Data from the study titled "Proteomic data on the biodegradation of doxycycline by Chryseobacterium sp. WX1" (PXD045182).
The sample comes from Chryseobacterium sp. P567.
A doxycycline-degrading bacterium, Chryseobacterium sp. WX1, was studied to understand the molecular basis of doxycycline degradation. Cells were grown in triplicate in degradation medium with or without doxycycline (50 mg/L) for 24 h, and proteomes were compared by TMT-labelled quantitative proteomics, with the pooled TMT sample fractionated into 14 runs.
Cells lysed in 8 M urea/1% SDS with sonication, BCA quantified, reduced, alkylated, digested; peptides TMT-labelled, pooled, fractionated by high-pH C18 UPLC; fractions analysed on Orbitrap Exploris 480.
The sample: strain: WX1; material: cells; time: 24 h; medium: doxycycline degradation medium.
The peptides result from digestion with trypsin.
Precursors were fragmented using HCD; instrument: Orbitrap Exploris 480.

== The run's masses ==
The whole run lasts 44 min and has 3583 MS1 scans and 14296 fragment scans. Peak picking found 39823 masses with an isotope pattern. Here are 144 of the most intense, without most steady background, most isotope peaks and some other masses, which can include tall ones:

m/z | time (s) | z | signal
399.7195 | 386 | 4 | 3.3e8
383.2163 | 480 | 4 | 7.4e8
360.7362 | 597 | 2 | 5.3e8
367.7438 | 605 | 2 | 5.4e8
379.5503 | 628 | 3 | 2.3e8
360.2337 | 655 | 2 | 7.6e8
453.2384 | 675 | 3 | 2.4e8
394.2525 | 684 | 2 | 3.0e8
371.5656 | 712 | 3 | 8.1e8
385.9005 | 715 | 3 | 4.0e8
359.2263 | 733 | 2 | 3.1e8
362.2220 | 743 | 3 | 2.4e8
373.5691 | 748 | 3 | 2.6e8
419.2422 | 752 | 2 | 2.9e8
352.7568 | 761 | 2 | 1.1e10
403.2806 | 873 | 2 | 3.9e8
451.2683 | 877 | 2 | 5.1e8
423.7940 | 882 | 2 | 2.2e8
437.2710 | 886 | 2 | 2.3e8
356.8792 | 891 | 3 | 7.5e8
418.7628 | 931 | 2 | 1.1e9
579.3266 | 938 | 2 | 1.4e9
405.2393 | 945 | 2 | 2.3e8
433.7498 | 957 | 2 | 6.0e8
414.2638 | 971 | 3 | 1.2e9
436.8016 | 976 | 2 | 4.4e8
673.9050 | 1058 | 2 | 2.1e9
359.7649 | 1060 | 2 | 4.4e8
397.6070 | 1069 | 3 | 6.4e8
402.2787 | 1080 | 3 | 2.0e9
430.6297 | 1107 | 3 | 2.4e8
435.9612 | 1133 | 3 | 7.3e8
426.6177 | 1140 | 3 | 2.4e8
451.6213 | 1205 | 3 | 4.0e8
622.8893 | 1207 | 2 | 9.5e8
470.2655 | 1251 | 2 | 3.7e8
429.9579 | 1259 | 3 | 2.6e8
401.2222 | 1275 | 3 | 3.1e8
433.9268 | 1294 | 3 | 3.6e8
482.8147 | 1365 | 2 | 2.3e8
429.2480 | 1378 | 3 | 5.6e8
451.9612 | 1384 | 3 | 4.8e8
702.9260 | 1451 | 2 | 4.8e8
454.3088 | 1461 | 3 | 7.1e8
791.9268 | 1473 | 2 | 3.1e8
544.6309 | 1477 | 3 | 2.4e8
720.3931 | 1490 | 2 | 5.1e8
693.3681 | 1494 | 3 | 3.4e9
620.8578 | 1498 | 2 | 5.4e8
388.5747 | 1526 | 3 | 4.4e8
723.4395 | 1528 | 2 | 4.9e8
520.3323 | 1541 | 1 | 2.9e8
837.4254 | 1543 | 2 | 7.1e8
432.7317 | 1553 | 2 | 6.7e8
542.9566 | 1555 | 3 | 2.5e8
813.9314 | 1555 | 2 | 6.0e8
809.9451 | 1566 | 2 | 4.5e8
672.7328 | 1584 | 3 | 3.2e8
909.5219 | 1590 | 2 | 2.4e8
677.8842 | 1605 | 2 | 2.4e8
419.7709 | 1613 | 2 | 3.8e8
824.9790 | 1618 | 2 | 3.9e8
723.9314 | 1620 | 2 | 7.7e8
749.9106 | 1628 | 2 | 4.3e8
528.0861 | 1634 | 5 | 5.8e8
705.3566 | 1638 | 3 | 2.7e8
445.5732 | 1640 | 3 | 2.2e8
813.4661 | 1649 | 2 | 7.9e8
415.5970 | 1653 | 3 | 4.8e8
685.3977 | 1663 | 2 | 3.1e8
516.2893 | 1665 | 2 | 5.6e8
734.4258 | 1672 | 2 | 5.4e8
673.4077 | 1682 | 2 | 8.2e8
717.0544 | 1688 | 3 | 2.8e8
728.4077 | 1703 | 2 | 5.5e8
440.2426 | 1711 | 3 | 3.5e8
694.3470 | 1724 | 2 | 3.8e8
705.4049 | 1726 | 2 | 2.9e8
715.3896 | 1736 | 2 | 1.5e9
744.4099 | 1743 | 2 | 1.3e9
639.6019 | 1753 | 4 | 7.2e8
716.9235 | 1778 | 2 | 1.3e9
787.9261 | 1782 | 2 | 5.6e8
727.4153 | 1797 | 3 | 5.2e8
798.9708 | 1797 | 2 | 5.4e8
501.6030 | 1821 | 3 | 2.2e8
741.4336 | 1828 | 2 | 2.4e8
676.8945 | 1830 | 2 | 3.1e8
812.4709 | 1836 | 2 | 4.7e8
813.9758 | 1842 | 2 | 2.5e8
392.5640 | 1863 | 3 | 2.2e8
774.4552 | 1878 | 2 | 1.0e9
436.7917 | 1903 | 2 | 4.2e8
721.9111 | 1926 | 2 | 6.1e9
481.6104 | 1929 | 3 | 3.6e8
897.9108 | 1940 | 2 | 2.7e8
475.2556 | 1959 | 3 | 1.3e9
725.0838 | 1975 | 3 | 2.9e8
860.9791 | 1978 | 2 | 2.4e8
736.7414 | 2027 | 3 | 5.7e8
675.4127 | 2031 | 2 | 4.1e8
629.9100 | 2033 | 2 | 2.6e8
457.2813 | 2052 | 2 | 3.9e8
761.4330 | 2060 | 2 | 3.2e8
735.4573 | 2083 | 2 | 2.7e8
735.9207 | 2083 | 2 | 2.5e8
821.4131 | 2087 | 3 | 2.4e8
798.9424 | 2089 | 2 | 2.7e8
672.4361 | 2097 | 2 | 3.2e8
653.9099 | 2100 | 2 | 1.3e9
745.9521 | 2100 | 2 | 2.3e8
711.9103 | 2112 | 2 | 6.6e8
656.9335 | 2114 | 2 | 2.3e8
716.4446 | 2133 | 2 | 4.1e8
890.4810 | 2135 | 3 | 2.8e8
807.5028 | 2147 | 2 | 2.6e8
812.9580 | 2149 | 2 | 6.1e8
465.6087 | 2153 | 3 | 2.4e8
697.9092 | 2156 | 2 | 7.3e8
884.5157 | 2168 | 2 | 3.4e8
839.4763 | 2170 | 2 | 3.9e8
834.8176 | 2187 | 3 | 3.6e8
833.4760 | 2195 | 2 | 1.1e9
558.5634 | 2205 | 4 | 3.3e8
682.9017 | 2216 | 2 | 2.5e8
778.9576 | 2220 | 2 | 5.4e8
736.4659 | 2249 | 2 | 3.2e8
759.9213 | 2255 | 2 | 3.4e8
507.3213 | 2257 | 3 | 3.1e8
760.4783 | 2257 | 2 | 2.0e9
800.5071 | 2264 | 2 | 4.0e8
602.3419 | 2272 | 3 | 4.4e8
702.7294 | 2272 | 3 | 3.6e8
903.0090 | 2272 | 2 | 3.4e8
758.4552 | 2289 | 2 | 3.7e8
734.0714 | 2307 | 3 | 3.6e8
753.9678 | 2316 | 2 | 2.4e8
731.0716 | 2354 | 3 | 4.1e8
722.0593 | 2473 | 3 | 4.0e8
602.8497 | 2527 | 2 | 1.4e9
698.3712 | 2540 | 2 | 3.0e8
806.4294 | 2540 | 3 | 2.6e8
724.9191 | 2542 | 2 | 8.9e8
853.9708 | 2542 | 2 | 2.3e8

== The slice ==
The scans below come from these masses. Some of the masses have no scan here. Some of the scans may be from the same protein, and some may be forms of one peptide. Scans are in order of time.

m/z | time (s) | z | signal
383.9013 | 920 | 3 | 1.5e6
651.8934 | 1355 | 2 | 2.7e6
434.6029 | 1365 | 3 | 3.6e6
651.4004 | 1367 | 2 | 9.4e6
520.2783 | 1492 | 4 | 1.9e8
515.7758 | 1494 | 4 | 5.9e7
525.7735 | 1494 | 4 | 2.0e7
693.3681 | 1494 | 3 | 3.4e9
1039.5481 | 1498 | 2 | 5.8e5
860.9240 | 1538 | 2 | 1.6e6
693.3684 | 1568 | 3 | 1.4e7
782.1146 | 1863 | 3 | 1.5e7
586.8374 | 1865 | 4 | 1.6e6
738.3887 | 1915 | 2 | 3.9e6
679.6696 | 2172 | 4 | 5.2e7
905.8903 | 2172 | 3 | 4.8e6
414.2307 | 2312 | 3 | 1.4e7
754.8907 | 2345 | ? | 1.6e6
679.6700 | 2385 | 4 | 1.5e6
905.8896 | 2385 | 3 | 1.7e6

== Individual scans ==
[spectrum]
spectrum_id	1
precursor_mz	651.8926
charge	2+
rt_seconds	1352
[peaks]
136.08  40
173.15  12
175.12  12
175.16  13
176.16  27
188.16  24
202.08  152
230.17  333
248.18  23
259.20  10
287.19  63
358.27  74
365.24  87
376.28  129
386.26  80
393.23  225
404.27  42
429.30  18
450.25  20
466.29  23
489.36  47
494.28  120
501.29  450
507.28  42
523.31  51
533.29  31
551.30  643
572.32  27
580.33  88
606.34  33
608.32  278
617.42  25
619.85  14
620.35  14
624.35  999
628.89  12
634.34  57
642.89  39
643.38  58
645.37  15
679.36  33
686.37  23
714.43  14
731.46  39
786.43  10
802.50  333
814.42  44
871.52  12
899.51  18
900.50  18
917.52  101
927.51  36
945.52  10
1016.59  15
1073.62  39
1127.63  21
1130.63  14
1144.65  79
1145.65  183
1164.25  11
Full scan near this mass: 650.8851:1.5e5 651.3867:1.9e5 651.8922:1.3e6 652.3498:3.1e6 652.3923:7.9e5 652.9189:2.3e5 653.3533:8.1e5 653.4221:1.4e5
Best hit: (+229.16)-GVN(+0.98)ANQLK(+229.16) (prob. 0.99)
Protein: OmpA family protein (EU348_11990, A0A411DNB2, Chryseobacterium indologenes)
Peak assignments: y1 376.28, y2 489.36, y3 617.42, y4 731.46, y5 802.50, y6 917.52, y7 1016.59, b1 287.19, b2 386.26, b3 501.29, b4 572.32, b5 686.37, b6 814.42, b7 927.51, y4-NH3 714.43, y6-NH3 900.50, a1 259.20, a2 358.27, a6 786.43, a7 899.51, precursor-H2O(2+) 642.89, precursor-NH3(2+) 643.38, intact tag 230.17

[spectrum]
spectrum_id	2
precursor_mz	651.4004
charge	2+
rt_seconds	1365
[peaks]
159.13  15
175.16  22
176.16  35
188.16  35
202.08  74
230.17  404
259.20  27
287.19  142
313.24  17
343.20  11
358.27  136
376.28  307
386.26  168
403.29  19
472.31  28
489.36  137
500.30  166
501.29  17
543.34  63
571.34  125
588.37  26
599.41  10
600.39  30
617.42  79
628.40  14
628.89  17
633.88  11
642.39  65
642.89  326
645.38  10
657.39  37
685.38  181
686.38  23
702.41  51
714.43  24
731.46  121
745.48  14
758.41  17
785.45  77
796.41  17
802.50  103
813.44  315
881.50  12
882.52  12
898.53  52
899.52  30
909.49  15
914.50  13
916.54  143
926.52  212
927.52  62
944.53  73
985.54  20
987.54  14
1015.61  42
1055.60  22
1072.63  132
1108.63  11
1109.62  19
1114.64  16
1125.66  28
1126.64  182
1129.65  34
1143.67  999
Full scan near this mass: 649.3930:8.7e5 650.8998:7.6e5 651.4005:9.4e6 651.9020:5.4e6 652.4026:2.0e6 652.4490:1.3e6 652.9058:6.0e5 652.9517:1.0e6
Relative to scan 1, this peptide measures about 0.98 Da lighter. Recurring here: scan 1's b1, b2, y1, y2, y3, y4 and y5. Shifted by that mass: that scan's b3 to 500.30, b4 to 571.34, b5 to 685.38, b6 to 813.44, b7 to 926.52.
Best hit: (+229.16)-GVNANQLK(+229.16) (prob. 0.99)
Protein: OmpA family protein (EU348_11990, A0A411DNB2, Chryseobacterium indologenes)
Peak assignments: y1 376.28, y2 489.36, y3 617.42, y4 731.46, y5 802.50, y6 916.54, y7 1015.61, b1 287.19, b2 386.26, b3 500.30, b4 571.34, b5 685.38, b6 813.44, b7 926.52, y3-H2O 599.41, y3-NH3 600.39, y4-NH3 714.43, y6-NH3 899.52, b6-NH3 796.41, b7-NH3 909.49, a1 259.20, a2 358.27, a3 472.31, a4 543.34, a5 657.39, a6 785.45, a7 898.53, precursor-H2O(2+) 642.39, precursor-NH3(2+) 642.89, intact tag 230.17

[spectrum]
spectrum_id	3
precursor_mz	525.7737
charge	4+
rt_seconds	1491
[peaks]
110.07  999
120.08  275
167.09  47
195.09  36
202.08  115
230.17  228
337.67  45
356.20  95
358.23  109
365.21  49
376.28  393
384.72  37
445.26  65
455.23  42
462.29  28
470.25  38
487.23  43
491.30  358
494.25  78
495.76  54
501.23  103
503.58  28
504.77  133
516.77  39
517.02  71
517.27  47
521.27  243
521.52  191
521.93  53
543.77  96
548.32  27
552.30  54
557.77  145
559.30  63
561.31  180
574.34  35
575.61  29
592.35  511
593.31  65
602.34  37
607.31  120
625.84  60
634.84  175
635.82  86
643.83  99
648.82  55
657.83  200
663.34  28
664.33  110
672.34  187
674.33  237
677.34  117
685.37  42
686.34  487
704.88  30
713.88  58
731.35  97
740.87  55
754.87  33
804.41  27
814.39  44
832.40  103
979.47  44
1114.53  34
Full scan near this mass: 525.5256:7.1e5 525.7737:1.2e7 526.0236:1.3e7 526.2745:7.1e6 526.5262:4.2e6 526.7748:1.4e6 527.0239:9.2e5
Best hit: unknown

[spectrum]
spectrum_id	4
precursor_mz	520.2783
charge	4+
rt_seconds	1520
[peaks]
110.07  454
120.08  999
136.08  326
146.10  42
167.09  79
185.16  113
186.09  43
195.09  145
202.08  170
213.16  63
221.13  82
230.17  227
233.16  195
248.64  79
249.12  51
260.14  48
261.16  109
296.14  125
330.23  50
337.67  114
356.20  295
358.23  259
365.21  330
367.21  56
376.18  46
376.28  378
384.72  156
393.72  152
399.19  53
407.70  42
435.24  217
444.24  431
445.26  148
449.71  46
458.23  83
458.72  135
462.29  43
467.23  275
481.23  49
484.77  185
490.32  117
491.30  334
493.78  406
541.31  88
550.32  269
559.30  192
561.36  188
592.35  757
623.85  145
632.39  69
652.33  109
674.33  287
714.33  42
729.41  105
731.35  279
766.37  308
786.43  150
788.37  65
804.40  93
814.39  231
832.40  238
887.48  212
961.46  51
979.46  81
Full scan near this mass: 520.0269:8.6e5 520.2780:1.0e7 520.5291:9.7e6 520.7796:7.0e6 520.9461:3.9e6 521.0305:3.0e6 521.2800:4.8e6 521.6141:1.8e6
Best hit: (+229.16)-QSNDGTFLVTGHTDK(+229.16) (prob. 0.99)
Protein: OmpA family protein (EU348_11990, A0A411DNB2, Chryseobacterium indologenes)
Peak assignments: y1 376.28, y2 491.30, y3 592.35, y4 729.41, y4(2+) 365.21, y5 786.43, y5(2+) 393.72, y6 887.48, y6(2+) 444.24, y7(2+) 493.78, y8(2+) 550.32, y9(2+) 623.85, b1 358.23, b2 445.26, b3 559.30, b4 674.33, b5 731.35, b6 832.40, b7 979.46, y4-H2O(2+) 356.20, y5-H2O(2+) 384.72, y6-H2O(2+) 435.24, y7-H2O(2+) 484.77, y8-H2O(2+) 541.31, b5-NH3 714.33, b6-H2O 814.39, b7-H2O 961.46, a1 330.23, a6 804.40, int(GH-CO) 167.09, int(LV-CO) 185.16, int(GH) 195.09, int(LV) 213.16, int(TF-CO) 221.13, int(FL-CO) 233.16, int(TF) 249.12, int(FL) 261.16, int(TGH) 296.14, immonium H 110.07, immonium F 120.08, intact tag 230.17

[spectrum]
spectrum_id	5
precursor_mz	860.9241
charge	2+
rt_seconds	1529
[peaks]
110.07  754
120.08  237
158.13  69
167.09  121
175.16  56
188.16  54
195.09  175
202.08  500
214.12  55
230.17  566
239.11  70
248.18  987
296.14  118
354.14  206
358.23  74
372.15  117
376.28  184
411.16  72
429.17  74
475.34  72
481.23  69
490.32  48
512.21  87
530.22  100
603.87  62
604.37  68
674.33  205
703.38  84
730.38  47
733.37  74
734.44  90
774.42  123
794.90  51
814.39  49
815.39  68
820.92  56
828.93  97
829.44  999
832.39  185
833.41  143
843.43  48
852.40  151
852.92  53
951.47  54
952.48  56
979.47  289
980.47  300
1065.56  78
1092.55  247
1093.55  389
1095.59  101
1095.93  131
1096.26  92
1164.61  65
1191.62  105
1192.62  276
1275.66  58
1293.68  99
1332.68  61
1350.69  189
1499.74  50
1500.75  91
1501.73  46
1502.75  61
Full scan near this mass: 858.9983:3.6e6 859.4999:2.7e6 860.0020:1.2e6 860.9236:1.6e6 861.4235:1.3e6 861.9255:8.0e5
Compared with scan 4, this peptide measures about 357.25 Da lighter. Recurring here: scan 4's b1, b4, b6 and b7. Shifted by that mass: that scan's y4 to 372.15 (y3 here), y5 to 429.17 (y4 here), y6 to 530.22 (y5 here).
Best hit: (+229.16)-QSNDGTFLVTGHTD (prob. 0.99)
Protein: OmpA family protein (EU348_11990, A0A411DNB2, Chryseobacterium indologenes)
Peak assignments: y3 372.15, y4 429.17, y5 530.22, b1 358.23, b4 674.33, b6 832.39, b7 979.47, b8 1092.55, b9 1191.62, y3-H2O 354.14, y4-H2O 411.16, y5-H2O 512.21, b6-H2O 814.39, a7 951.47, precursor-NH3(2+) 852.40, int(TGH) 296.14, immonium H 110.07, immonium F 120.08, intact tag 230.17, a7 iso1 952.48, b7 iso1 980.47

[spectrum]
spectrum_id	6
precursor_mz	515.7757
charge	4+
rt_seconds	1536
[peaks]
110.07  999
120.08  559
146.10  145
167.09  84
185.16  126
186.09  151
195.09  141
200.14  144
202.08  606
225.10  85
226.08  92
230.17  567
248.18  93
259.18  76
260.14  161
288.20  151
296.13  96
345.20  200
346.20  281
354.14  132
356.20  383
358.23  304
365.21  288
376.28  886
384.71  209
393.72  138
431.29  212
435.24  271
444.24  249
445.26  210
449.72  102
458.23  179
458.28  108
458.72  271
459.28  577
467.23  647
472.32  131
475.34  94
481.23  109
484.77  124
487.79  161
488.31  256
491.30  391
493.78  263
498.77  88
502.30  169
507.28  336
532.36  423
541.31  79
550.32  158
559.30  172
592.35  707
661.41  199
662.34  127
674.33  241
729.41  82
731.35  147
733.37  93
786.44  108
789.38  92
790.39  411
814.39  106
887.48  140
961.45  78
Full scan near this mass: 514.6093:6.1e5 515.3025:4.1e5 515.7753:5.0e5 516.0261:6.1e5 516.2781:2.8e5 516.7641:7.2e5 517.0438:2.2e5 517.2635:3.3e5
Against scan 4, the neutral mass is about 18.01 Da lighter. Recurring here: that scan's y4, y4(2+), y5, y5(2+), y6, y6(2+), y7(2+) and y8(2+). Moved by the same mass: scan 4's b6 to 814.39, b7 to 961.45.
Best hit: (+229.16)-QSNDGT(-18.01)FLVTGHTDK(+229.16) (prob. 0.85)
Protein: OmpA family protein (EU348_11990, A0A411DNB2, Chryseobacterium indologenes)
Peak assignments: y1 376.28, y2 491.30, y3 592.35, y4 729.41, y4(2+) 365.21, y5 786.44, y5(2+) 393.72, y6 887.48, y6(2+) 444.24, y7(2+) 493.78, y8(2+) 550.32, b1 358.23, b2 445.26, b3 559.30, b4 674.33, b5 731.35, b6 814.39, b7 961.45, y4-H2O(2+) 356.20, y5-H2O(2+) 384.71, y6-H2O(2+) 435.24, y7-H2O(2+) 484.77, y8-H2O(2+) 541.31, int(GH-CO) 167.09, int(GH) 195.09, int(TGH) 296.13, int(HTD) 354.14, immonium H 110.07, immonium F 120.08, intact tag 230.17

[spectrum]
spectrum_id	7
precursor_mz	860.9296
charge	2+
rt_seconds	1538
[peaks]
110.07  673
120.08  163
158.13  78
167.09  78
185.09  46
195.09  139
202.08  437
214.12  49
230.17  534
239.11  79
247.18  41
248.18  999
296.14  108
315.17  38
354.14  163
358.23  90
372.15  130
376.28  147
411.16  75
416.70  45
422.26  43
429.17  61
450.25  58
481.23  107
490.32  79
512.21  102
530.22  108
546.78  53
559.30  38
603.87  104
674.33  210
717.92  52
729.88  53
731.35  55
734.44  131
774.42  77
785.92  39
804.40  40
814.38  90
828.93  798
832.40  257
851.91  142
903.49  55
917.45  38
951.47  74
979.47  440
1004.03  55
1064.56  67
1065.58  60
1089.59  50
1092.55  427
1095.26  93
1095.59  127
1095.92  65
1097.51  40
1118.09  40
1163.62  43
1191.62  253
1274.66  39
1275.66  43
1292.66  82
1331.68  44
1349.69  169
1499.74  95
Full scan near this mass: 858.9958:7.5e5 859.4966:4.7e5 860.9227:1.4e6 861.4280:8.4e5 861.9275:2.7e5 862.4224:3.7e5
The same precursor as scan 5 and at about the same time. The peaks in common include that scan's b4, b6, b7, b8, b9, y3, y4 and y5.
Best hit: (+229.16)-QSNDGTFLVTGHTD (prob. 0.90)
Protein: OmpA family protein (EU348_11990, A0A411DNB2, Chryseobacterium indologenes)
Peak assignments: y3 372.15, y4 429.17, y5 530.22, b1 358.23, b3 559.30, b4 674.33, b5 731.35, b6 832.40, b7 979.47, b8 1092.55, b9 1191.62, b10 1292.66, b11 1349.69, y3-H2O 354.14, y4-H2O 411.16, y5-H2O 512.21, b6-H2O 814.38, b10-H2O 1274.66, b11-H2O 1331.68, a6 804.40, a7 951.47, a8 1064.56, a9 1163.62, precursor-H2O(2+) 851.91, int(GH-CO) 167.09, int(GH) 195.09, int(HT) 239.11, int(TGH) 296.14, immonium H 110.07, immonium F 120.08, intact tag 230.17, b10-H2O iso1 1275.66

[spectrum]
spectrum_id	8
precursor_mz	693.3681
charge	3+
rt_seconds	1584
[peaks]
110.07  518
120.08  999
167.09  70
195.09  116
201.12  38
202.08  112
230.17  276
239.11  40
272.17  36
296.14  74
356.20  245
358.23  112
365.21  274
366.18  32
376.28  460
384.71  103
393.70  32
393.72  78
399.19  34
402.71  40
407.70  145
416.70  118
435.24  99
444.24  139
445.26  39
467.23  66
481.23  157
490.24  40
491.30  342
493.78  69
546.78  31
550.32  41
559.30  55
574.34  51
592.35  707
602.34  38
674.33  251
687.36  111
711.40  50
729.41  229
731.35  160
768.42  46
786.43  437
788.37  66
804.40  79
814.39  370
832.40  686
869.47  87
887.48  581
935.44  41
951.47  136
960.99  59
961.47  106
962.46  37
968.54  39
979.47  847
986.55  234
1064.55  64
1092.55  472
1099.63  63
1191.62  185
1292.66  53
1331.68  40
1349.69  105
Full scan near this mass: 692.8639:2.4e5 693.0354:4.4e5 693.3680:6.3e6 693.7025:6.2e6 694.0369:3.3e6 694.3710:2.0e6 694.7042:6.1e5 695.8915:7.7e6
Same neutral mass as scan 4, at another charge. Recurring here: that scan's y4, y4(2+), y5, y5(2+), y6, y6(2+), y7(2+) and y8(2+).
Best hit: (+229.16)-QSNDGTFLVTGHTDK(+229.16) (prob. 0.99)
Protein: OmpA family protein (EU348_11990, A0A411DNB2, Chryseobacterium indologenes)
Peak assignments: y1 376.28, y2 491.30, y3 592.35, y4 729.41, y4(2+) 365.21, y5 786.43, y5(2+) 393.72, y6 887.48, y6(2+) 444.24, y7 986.55, y7(2+) 493.78, y8 1099.63, y8(2+) 550.32, b1 358.23, b2 445.26, b3 559.30, b4 674.33, b5 731.35, b6 832.40, b7 979.47, b8 1092.55, b9 1191.62, b10 1292.66, b11 1349.69, y3-H2O 574.34, y4-H2O 711.40, y4-H2O(2+) 356.20, y5-H2O 768.42, y5-H2O(2+) 384.71, y6-H2O 869.47, y6-H2O(2+) 435.24, y7-H2O 968.54, b6-H2O 814.39, b7-H2O 961.47, b11-H2O 1331.68, a6 804.40, a7 951.47, a8 1064.55, precursor-H2O(3+) 687.36, int(GH-CO) 167.09, int(GH) 195.09, int(VT) 201.12, int(HT) 239.11, int(TGH) 296.14, immonium H 110.07, immonium F 120.08, intact tag 230.17

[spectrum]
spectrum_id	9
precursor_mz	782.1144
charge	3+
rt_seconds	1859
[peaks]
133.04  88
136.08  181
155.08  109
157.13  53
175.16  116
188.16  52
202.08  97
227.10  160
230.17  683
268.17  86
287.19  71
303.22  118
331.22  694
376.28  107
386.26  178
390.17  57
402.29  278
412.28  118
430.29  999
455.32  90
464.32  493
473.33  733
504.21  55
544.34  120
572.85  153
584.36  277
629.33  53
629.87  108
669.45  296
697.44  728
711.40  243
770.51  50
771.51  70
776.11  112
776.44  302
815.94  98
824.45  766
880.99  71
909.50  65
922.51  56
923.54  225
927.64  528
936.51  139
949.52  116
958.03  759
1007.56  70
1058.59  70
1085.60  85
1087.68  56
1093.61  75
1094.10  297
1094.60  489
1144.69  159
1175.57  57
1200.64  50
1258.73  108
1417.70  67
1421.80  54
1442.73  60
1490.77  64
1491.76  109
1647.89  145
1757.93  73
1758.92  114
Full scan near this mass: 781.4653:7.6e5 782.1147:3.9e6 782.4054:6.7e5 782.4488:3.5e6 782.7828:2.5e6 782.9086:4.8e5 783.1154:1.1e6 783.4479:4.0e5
Best hit: (+229.16)-TVPGLPEYNGC(+57.02)PK(+229.16)PK(+229.16) (prob. 0.99)
Protein: OmpA family protein (EU348_11990, A0A411DNB2, Chryseobacterium indologenes)
Peak assignments: y1 376.28, y2 473.33, y4 927.64, y4(2+) 464.32, y5 1087.68, y5(2+) 544.34, y6 1144.69, y6(2+) 572.85, y7 1258.73, y7(2+) 629.87, y8 1421.80, y8(2+) 711.40, y10 1647.89, y10(2+) 824.45, y11(2+) 880.99, y12(2+) 909.50, y13(2+) 958.03, y14(2+) 1007.56, b1 331.22, b2 430.29, b4 584.36, b5 697.44, b7 923.54, b9 1200.64, b11 1417.70, b13(2+) 936.51, y2-H2O 455.32, y10-NH3(2+) 815.94, y13-NH3(2+) 949.52, b2-H2O 412.28, a1 303.22, a2 402.29, a5 669.45, precursor-H2O(3+) 776.11, precursor-NH3(3+) 776.44, int(PG) 155.08, int(PE) 227.10, int(PGL) 268.17, int(PEY) 390.17, int(PEYN) 504.21, immonium C(cam) 133.04, immonium Y 136.08, intact tag 230.17

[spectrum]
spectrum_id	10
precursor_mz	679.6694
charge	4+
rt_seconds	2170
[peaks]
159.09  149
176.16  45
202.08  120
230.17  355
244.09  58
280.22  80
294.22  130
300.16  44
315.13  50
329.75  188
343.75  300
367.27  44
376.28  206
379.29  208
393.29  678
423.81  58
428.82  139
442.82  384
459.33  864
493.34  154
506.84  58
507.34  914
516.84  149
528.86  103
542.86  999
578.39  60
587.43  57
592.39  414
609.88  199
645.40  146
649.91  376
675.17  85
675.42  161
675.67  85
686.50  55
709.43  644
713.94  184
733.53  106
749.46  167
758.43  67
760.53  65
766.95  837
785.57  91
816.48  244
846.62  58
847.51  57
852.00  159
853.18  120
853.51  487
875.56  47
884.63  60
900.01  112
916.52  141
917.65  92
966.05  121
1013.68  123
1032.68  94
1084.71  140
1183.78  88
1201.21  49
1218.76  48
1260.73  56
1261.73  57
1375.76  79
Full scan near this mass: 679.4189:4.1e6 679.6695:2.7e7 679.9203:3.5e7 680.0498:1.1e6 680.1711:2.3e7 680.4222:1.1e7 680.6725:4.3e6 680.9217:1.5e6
Best hit: (+229.16)-K(+229.16)VVVEAVN(+0.98)GAAWDALK(+229.16)K(+229.16) (prob. 0.99)
Protein: OmpA family protein (EU348_11990, A0A411DNB2, Chryseobacterium indologenes)
Peak assignments: y1 376.28, y2 733.53, y2(2+) 367.27, y3 846.62, y3(2+) 423.81, y4 917.65, y4(2+) 459.33, y5 1032.68, y5(2+) 516.84, y6 1218.76, y6(2+) 609.88, y7(2+) 645.40, y9(2+) 709.43, y10(2+) 766.95, y11(2+) 816.48, y12(2+) 852.00, y13(2+) 916.52, y14(2+) 966.05, b1 587.43, b1(2+) 294.22, b2 686.50, b2(2+) 343.75, b3 785.57, b3(2+) 393.29, b4 884.63, b4(2+) 442.82, b5 1013.68, b5(2+) 507.34, b6 1084.71, b6(2+) 542.86, b7 1183.78, b7(2+) 592.39, b8(2+) 649.91, b10(2+) 713.94, b11(2+) 749.46, b13(2+) 900.01, y10-NH3(2+) 758.43, precursor-H2O(4+) 675.17, precursor-NH3(4+) 675.42, int(N(+0.98)GA) 244.09, int(VEA) 300.16, int(N(+0.98)GAA) 315.13, immonium W 159.09, intact tag 230.17, precursor-NH3(4+) iso1 675.67

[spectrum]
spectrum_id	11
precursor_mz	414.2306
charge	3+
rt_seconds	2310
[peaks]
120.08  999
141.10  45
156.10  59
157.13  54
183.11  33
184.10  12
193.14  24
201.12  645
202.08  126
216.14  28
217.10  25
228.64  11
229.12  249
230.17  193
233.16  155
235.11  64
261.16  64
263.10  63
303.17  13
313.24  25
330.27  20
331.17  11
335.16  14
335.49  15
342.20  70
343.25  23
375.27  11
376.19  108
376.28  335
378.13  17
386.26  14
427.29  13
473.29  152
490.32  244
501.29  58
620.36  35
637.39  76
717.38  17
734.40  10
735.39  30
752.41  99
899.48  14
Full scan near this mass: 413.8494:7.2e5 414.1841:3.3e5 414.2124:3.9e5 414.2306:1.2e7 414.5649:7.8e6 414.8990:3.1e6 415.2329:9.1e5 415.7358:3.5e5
Best hit: DILFDFNK(+229.16) (prob. 0.99)
Protein: OmpA family protein (EU348_11990, A0A411DNB2, Chryseobacterium indologenes)
Peak assignments: y1 376.28, y2 490.32, y3 637.39, y4 752.41, y5 899.48, b2 229.12, b3 342.20, y2-NH3 473.29, y3-NH3 620.36, y4-H2O 734.40, y4-NH3 735.39, a2 201.12, int(LF-CO) 233.16, int(FD-CO) 235.11, int(LF) 261.16, int(FD) 263.10, int(LFD) 376.19, immonium F 120.08, intact tag 230.17

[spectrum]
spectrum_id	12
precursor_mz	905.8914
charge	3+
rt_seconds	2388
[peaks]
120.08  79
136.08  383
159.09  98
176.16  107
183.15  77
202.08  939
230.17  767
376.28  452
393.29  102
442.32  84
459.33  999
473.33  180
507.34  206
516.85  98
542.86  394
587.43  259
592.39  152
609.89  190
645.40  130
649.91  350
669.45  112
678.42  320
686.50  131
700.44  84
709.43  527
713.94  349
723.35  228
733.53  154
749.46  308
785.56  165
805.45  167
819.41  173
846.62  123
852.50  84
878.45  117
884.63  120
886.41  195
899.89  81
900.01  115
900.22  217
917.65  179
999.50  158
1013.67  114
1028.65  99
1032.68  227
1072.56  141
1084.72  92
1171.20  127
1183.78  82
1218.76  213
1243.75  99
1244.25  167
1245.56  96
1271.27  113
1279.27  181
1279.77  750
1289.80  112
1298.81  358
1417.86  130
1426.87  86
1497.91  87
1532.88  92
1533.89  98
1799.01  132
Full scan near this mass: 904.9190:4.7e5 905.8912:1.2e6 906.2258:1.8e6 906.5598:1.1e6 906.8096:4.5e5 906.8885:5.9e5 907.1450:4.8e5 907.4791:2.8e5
The same neutral mass as scan 10, at another charge, but 4 min later. Shared peaks include scan 10's y4, y4(2+), y5, y5(2+), y6, y6(2+), y7(2+) and y9(2+).
Best hit: (+229.16)-K(+229.16)VVVEAVN(+0.98)GAAWDALK(+229.16)K(+229.16) (prob. 0.99)
Protein: OmpA family protein (EU348_11990, A0A411DNB2, Chryseobacterium indologenes)
Peak assignments: y1 376.28, y2 733.53, y3 846.62, y4 917.65, y4(2+) 459.33, y5 1032.68, y5(2+) 516.85, y6 1218.76, y6(2+) 609.89, y7 1289.80, y7(2+) 645.40, y9 1417.86, y9(2+) 709.43, y10 1532.88, b1 587.43, b2 686.50, b3 785.56, b3(2+) 393.29, b4 884.63, b5 1013.67, b5(2+) 507.34, b6 1084.72, b6(2+) 542.86, b7 1183.78, b7(2+) 592.39, b8 1298.81, b8(2+) 649.91, b9(2+) 678.42, b10 1426.87, b10(2+) 713.94, b11 1497.91, b11(2+) 749.46, b13 1799.01, b13(2+) 900.01, precursor-H2O(3+) 899.89, immonium W 159.09, intact tag 230.17, precursor-H2O(3+) iso1 900.22, y10 iso1 1533.89

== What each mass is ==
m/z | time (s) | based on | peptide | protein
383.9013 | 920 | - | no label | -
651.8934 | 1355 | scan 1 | (+229.16)-GVN(+0.98)ANQLK(+229.16) | OmpA family protein (A0A411DNB2)
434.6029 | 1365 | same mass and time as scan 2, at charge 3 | (+229.16)-GVNANQLK(+229.16) | OmpA family protein (A0A411DNB2)
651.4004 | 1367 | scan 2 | (+229.16)-GVNANQLK(+229.16) | OmpA family protein (A0A411DNB2)
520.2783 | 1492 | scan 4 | (+229.16)-QSNDGTFLVTGHTDK(+229.16) | OmpA family protein (A0A411DNB2)
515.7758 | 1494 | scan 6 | (+229.16)-QSNDGT(-18.01)FLVTGHTDK(+229.16) | OmpA family protein (A0A411DNB2)
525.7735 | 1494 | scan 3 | no label | -
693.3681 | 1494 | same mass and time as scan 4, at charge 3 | (+229.16)-QSNDGTFLVTGHTDK(+229.16) | OmpA family protein (A0A411DNB2)
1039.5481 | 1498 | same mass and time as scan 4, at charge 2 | (+229.16)-QSNDGTFLVTGHTDK(+229.16) | OmpA family protein (A0A411DNB2)
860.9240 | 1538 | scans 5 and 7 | (+229.16)-QSNDGTFLVTGHTD | OmpA family protein (A0A411DNB2)
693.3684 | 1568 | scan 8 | (+229.16)-QSNDGTFLVTGHTDK(+229.16) | OmpA family protein (A0A411DNB2)
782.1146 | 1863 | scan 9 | (+229.16)-TVPGLPEYNGC(+57.02)PK(+229.16)PK(+229.16) | OmpA family protein (A0A411DNB2)
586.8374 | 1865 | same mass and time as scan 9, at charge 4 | (+229.16)-TVPGLPEYNGC(+57.02)PK(+229.16)PK(+229.16) | OmpA family protein (A0A411DNB2)
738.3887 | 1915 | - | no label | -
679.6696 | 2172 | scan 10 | (+229.16)-K(+229.16)VVVEAVN(+0.98)GAAWDALK(+229.16)K(+229.16) | OmpA family protein (A0A411DNB2)
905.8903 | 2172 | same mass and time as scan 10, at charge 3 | (+229.16)-K(+229.16)VVVEAVN(+0.98)GAAWDALK(+229.16)K(+229.16) | OmpA family protein (A0A411DNB2)
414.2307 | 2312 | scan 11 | DILFDFNK(+229.16) | OmpA family protein (A0A411DNB2)
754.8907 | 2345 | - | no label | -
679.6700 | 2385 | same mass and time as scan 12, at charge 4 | (+229.16)-K(+229.16)VVVEAVN(+0.98)GAAWDALK(+229.16)K(+229.16) | OmpA family protein (A0A411DNB2)
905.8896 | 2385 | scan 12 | (+229.16)-K(+229.16)VVVEAVN(+0.98)GAAWDALK(+229.16)K(+229.16) | OmpA family protein (A0A411DNB2)

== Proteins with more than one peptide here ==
- Scans 1, 2, 4, 5, 6, 7, 8, 9, 10, 11 and 12: 6 peptides of OmpA family protein (EU348_11990, A0A411DNB2, Chryseobacterium indologenes). These scans cover residues 331-345, 358-365, 385-399, 425-432 and 457-473 of its 503 residues.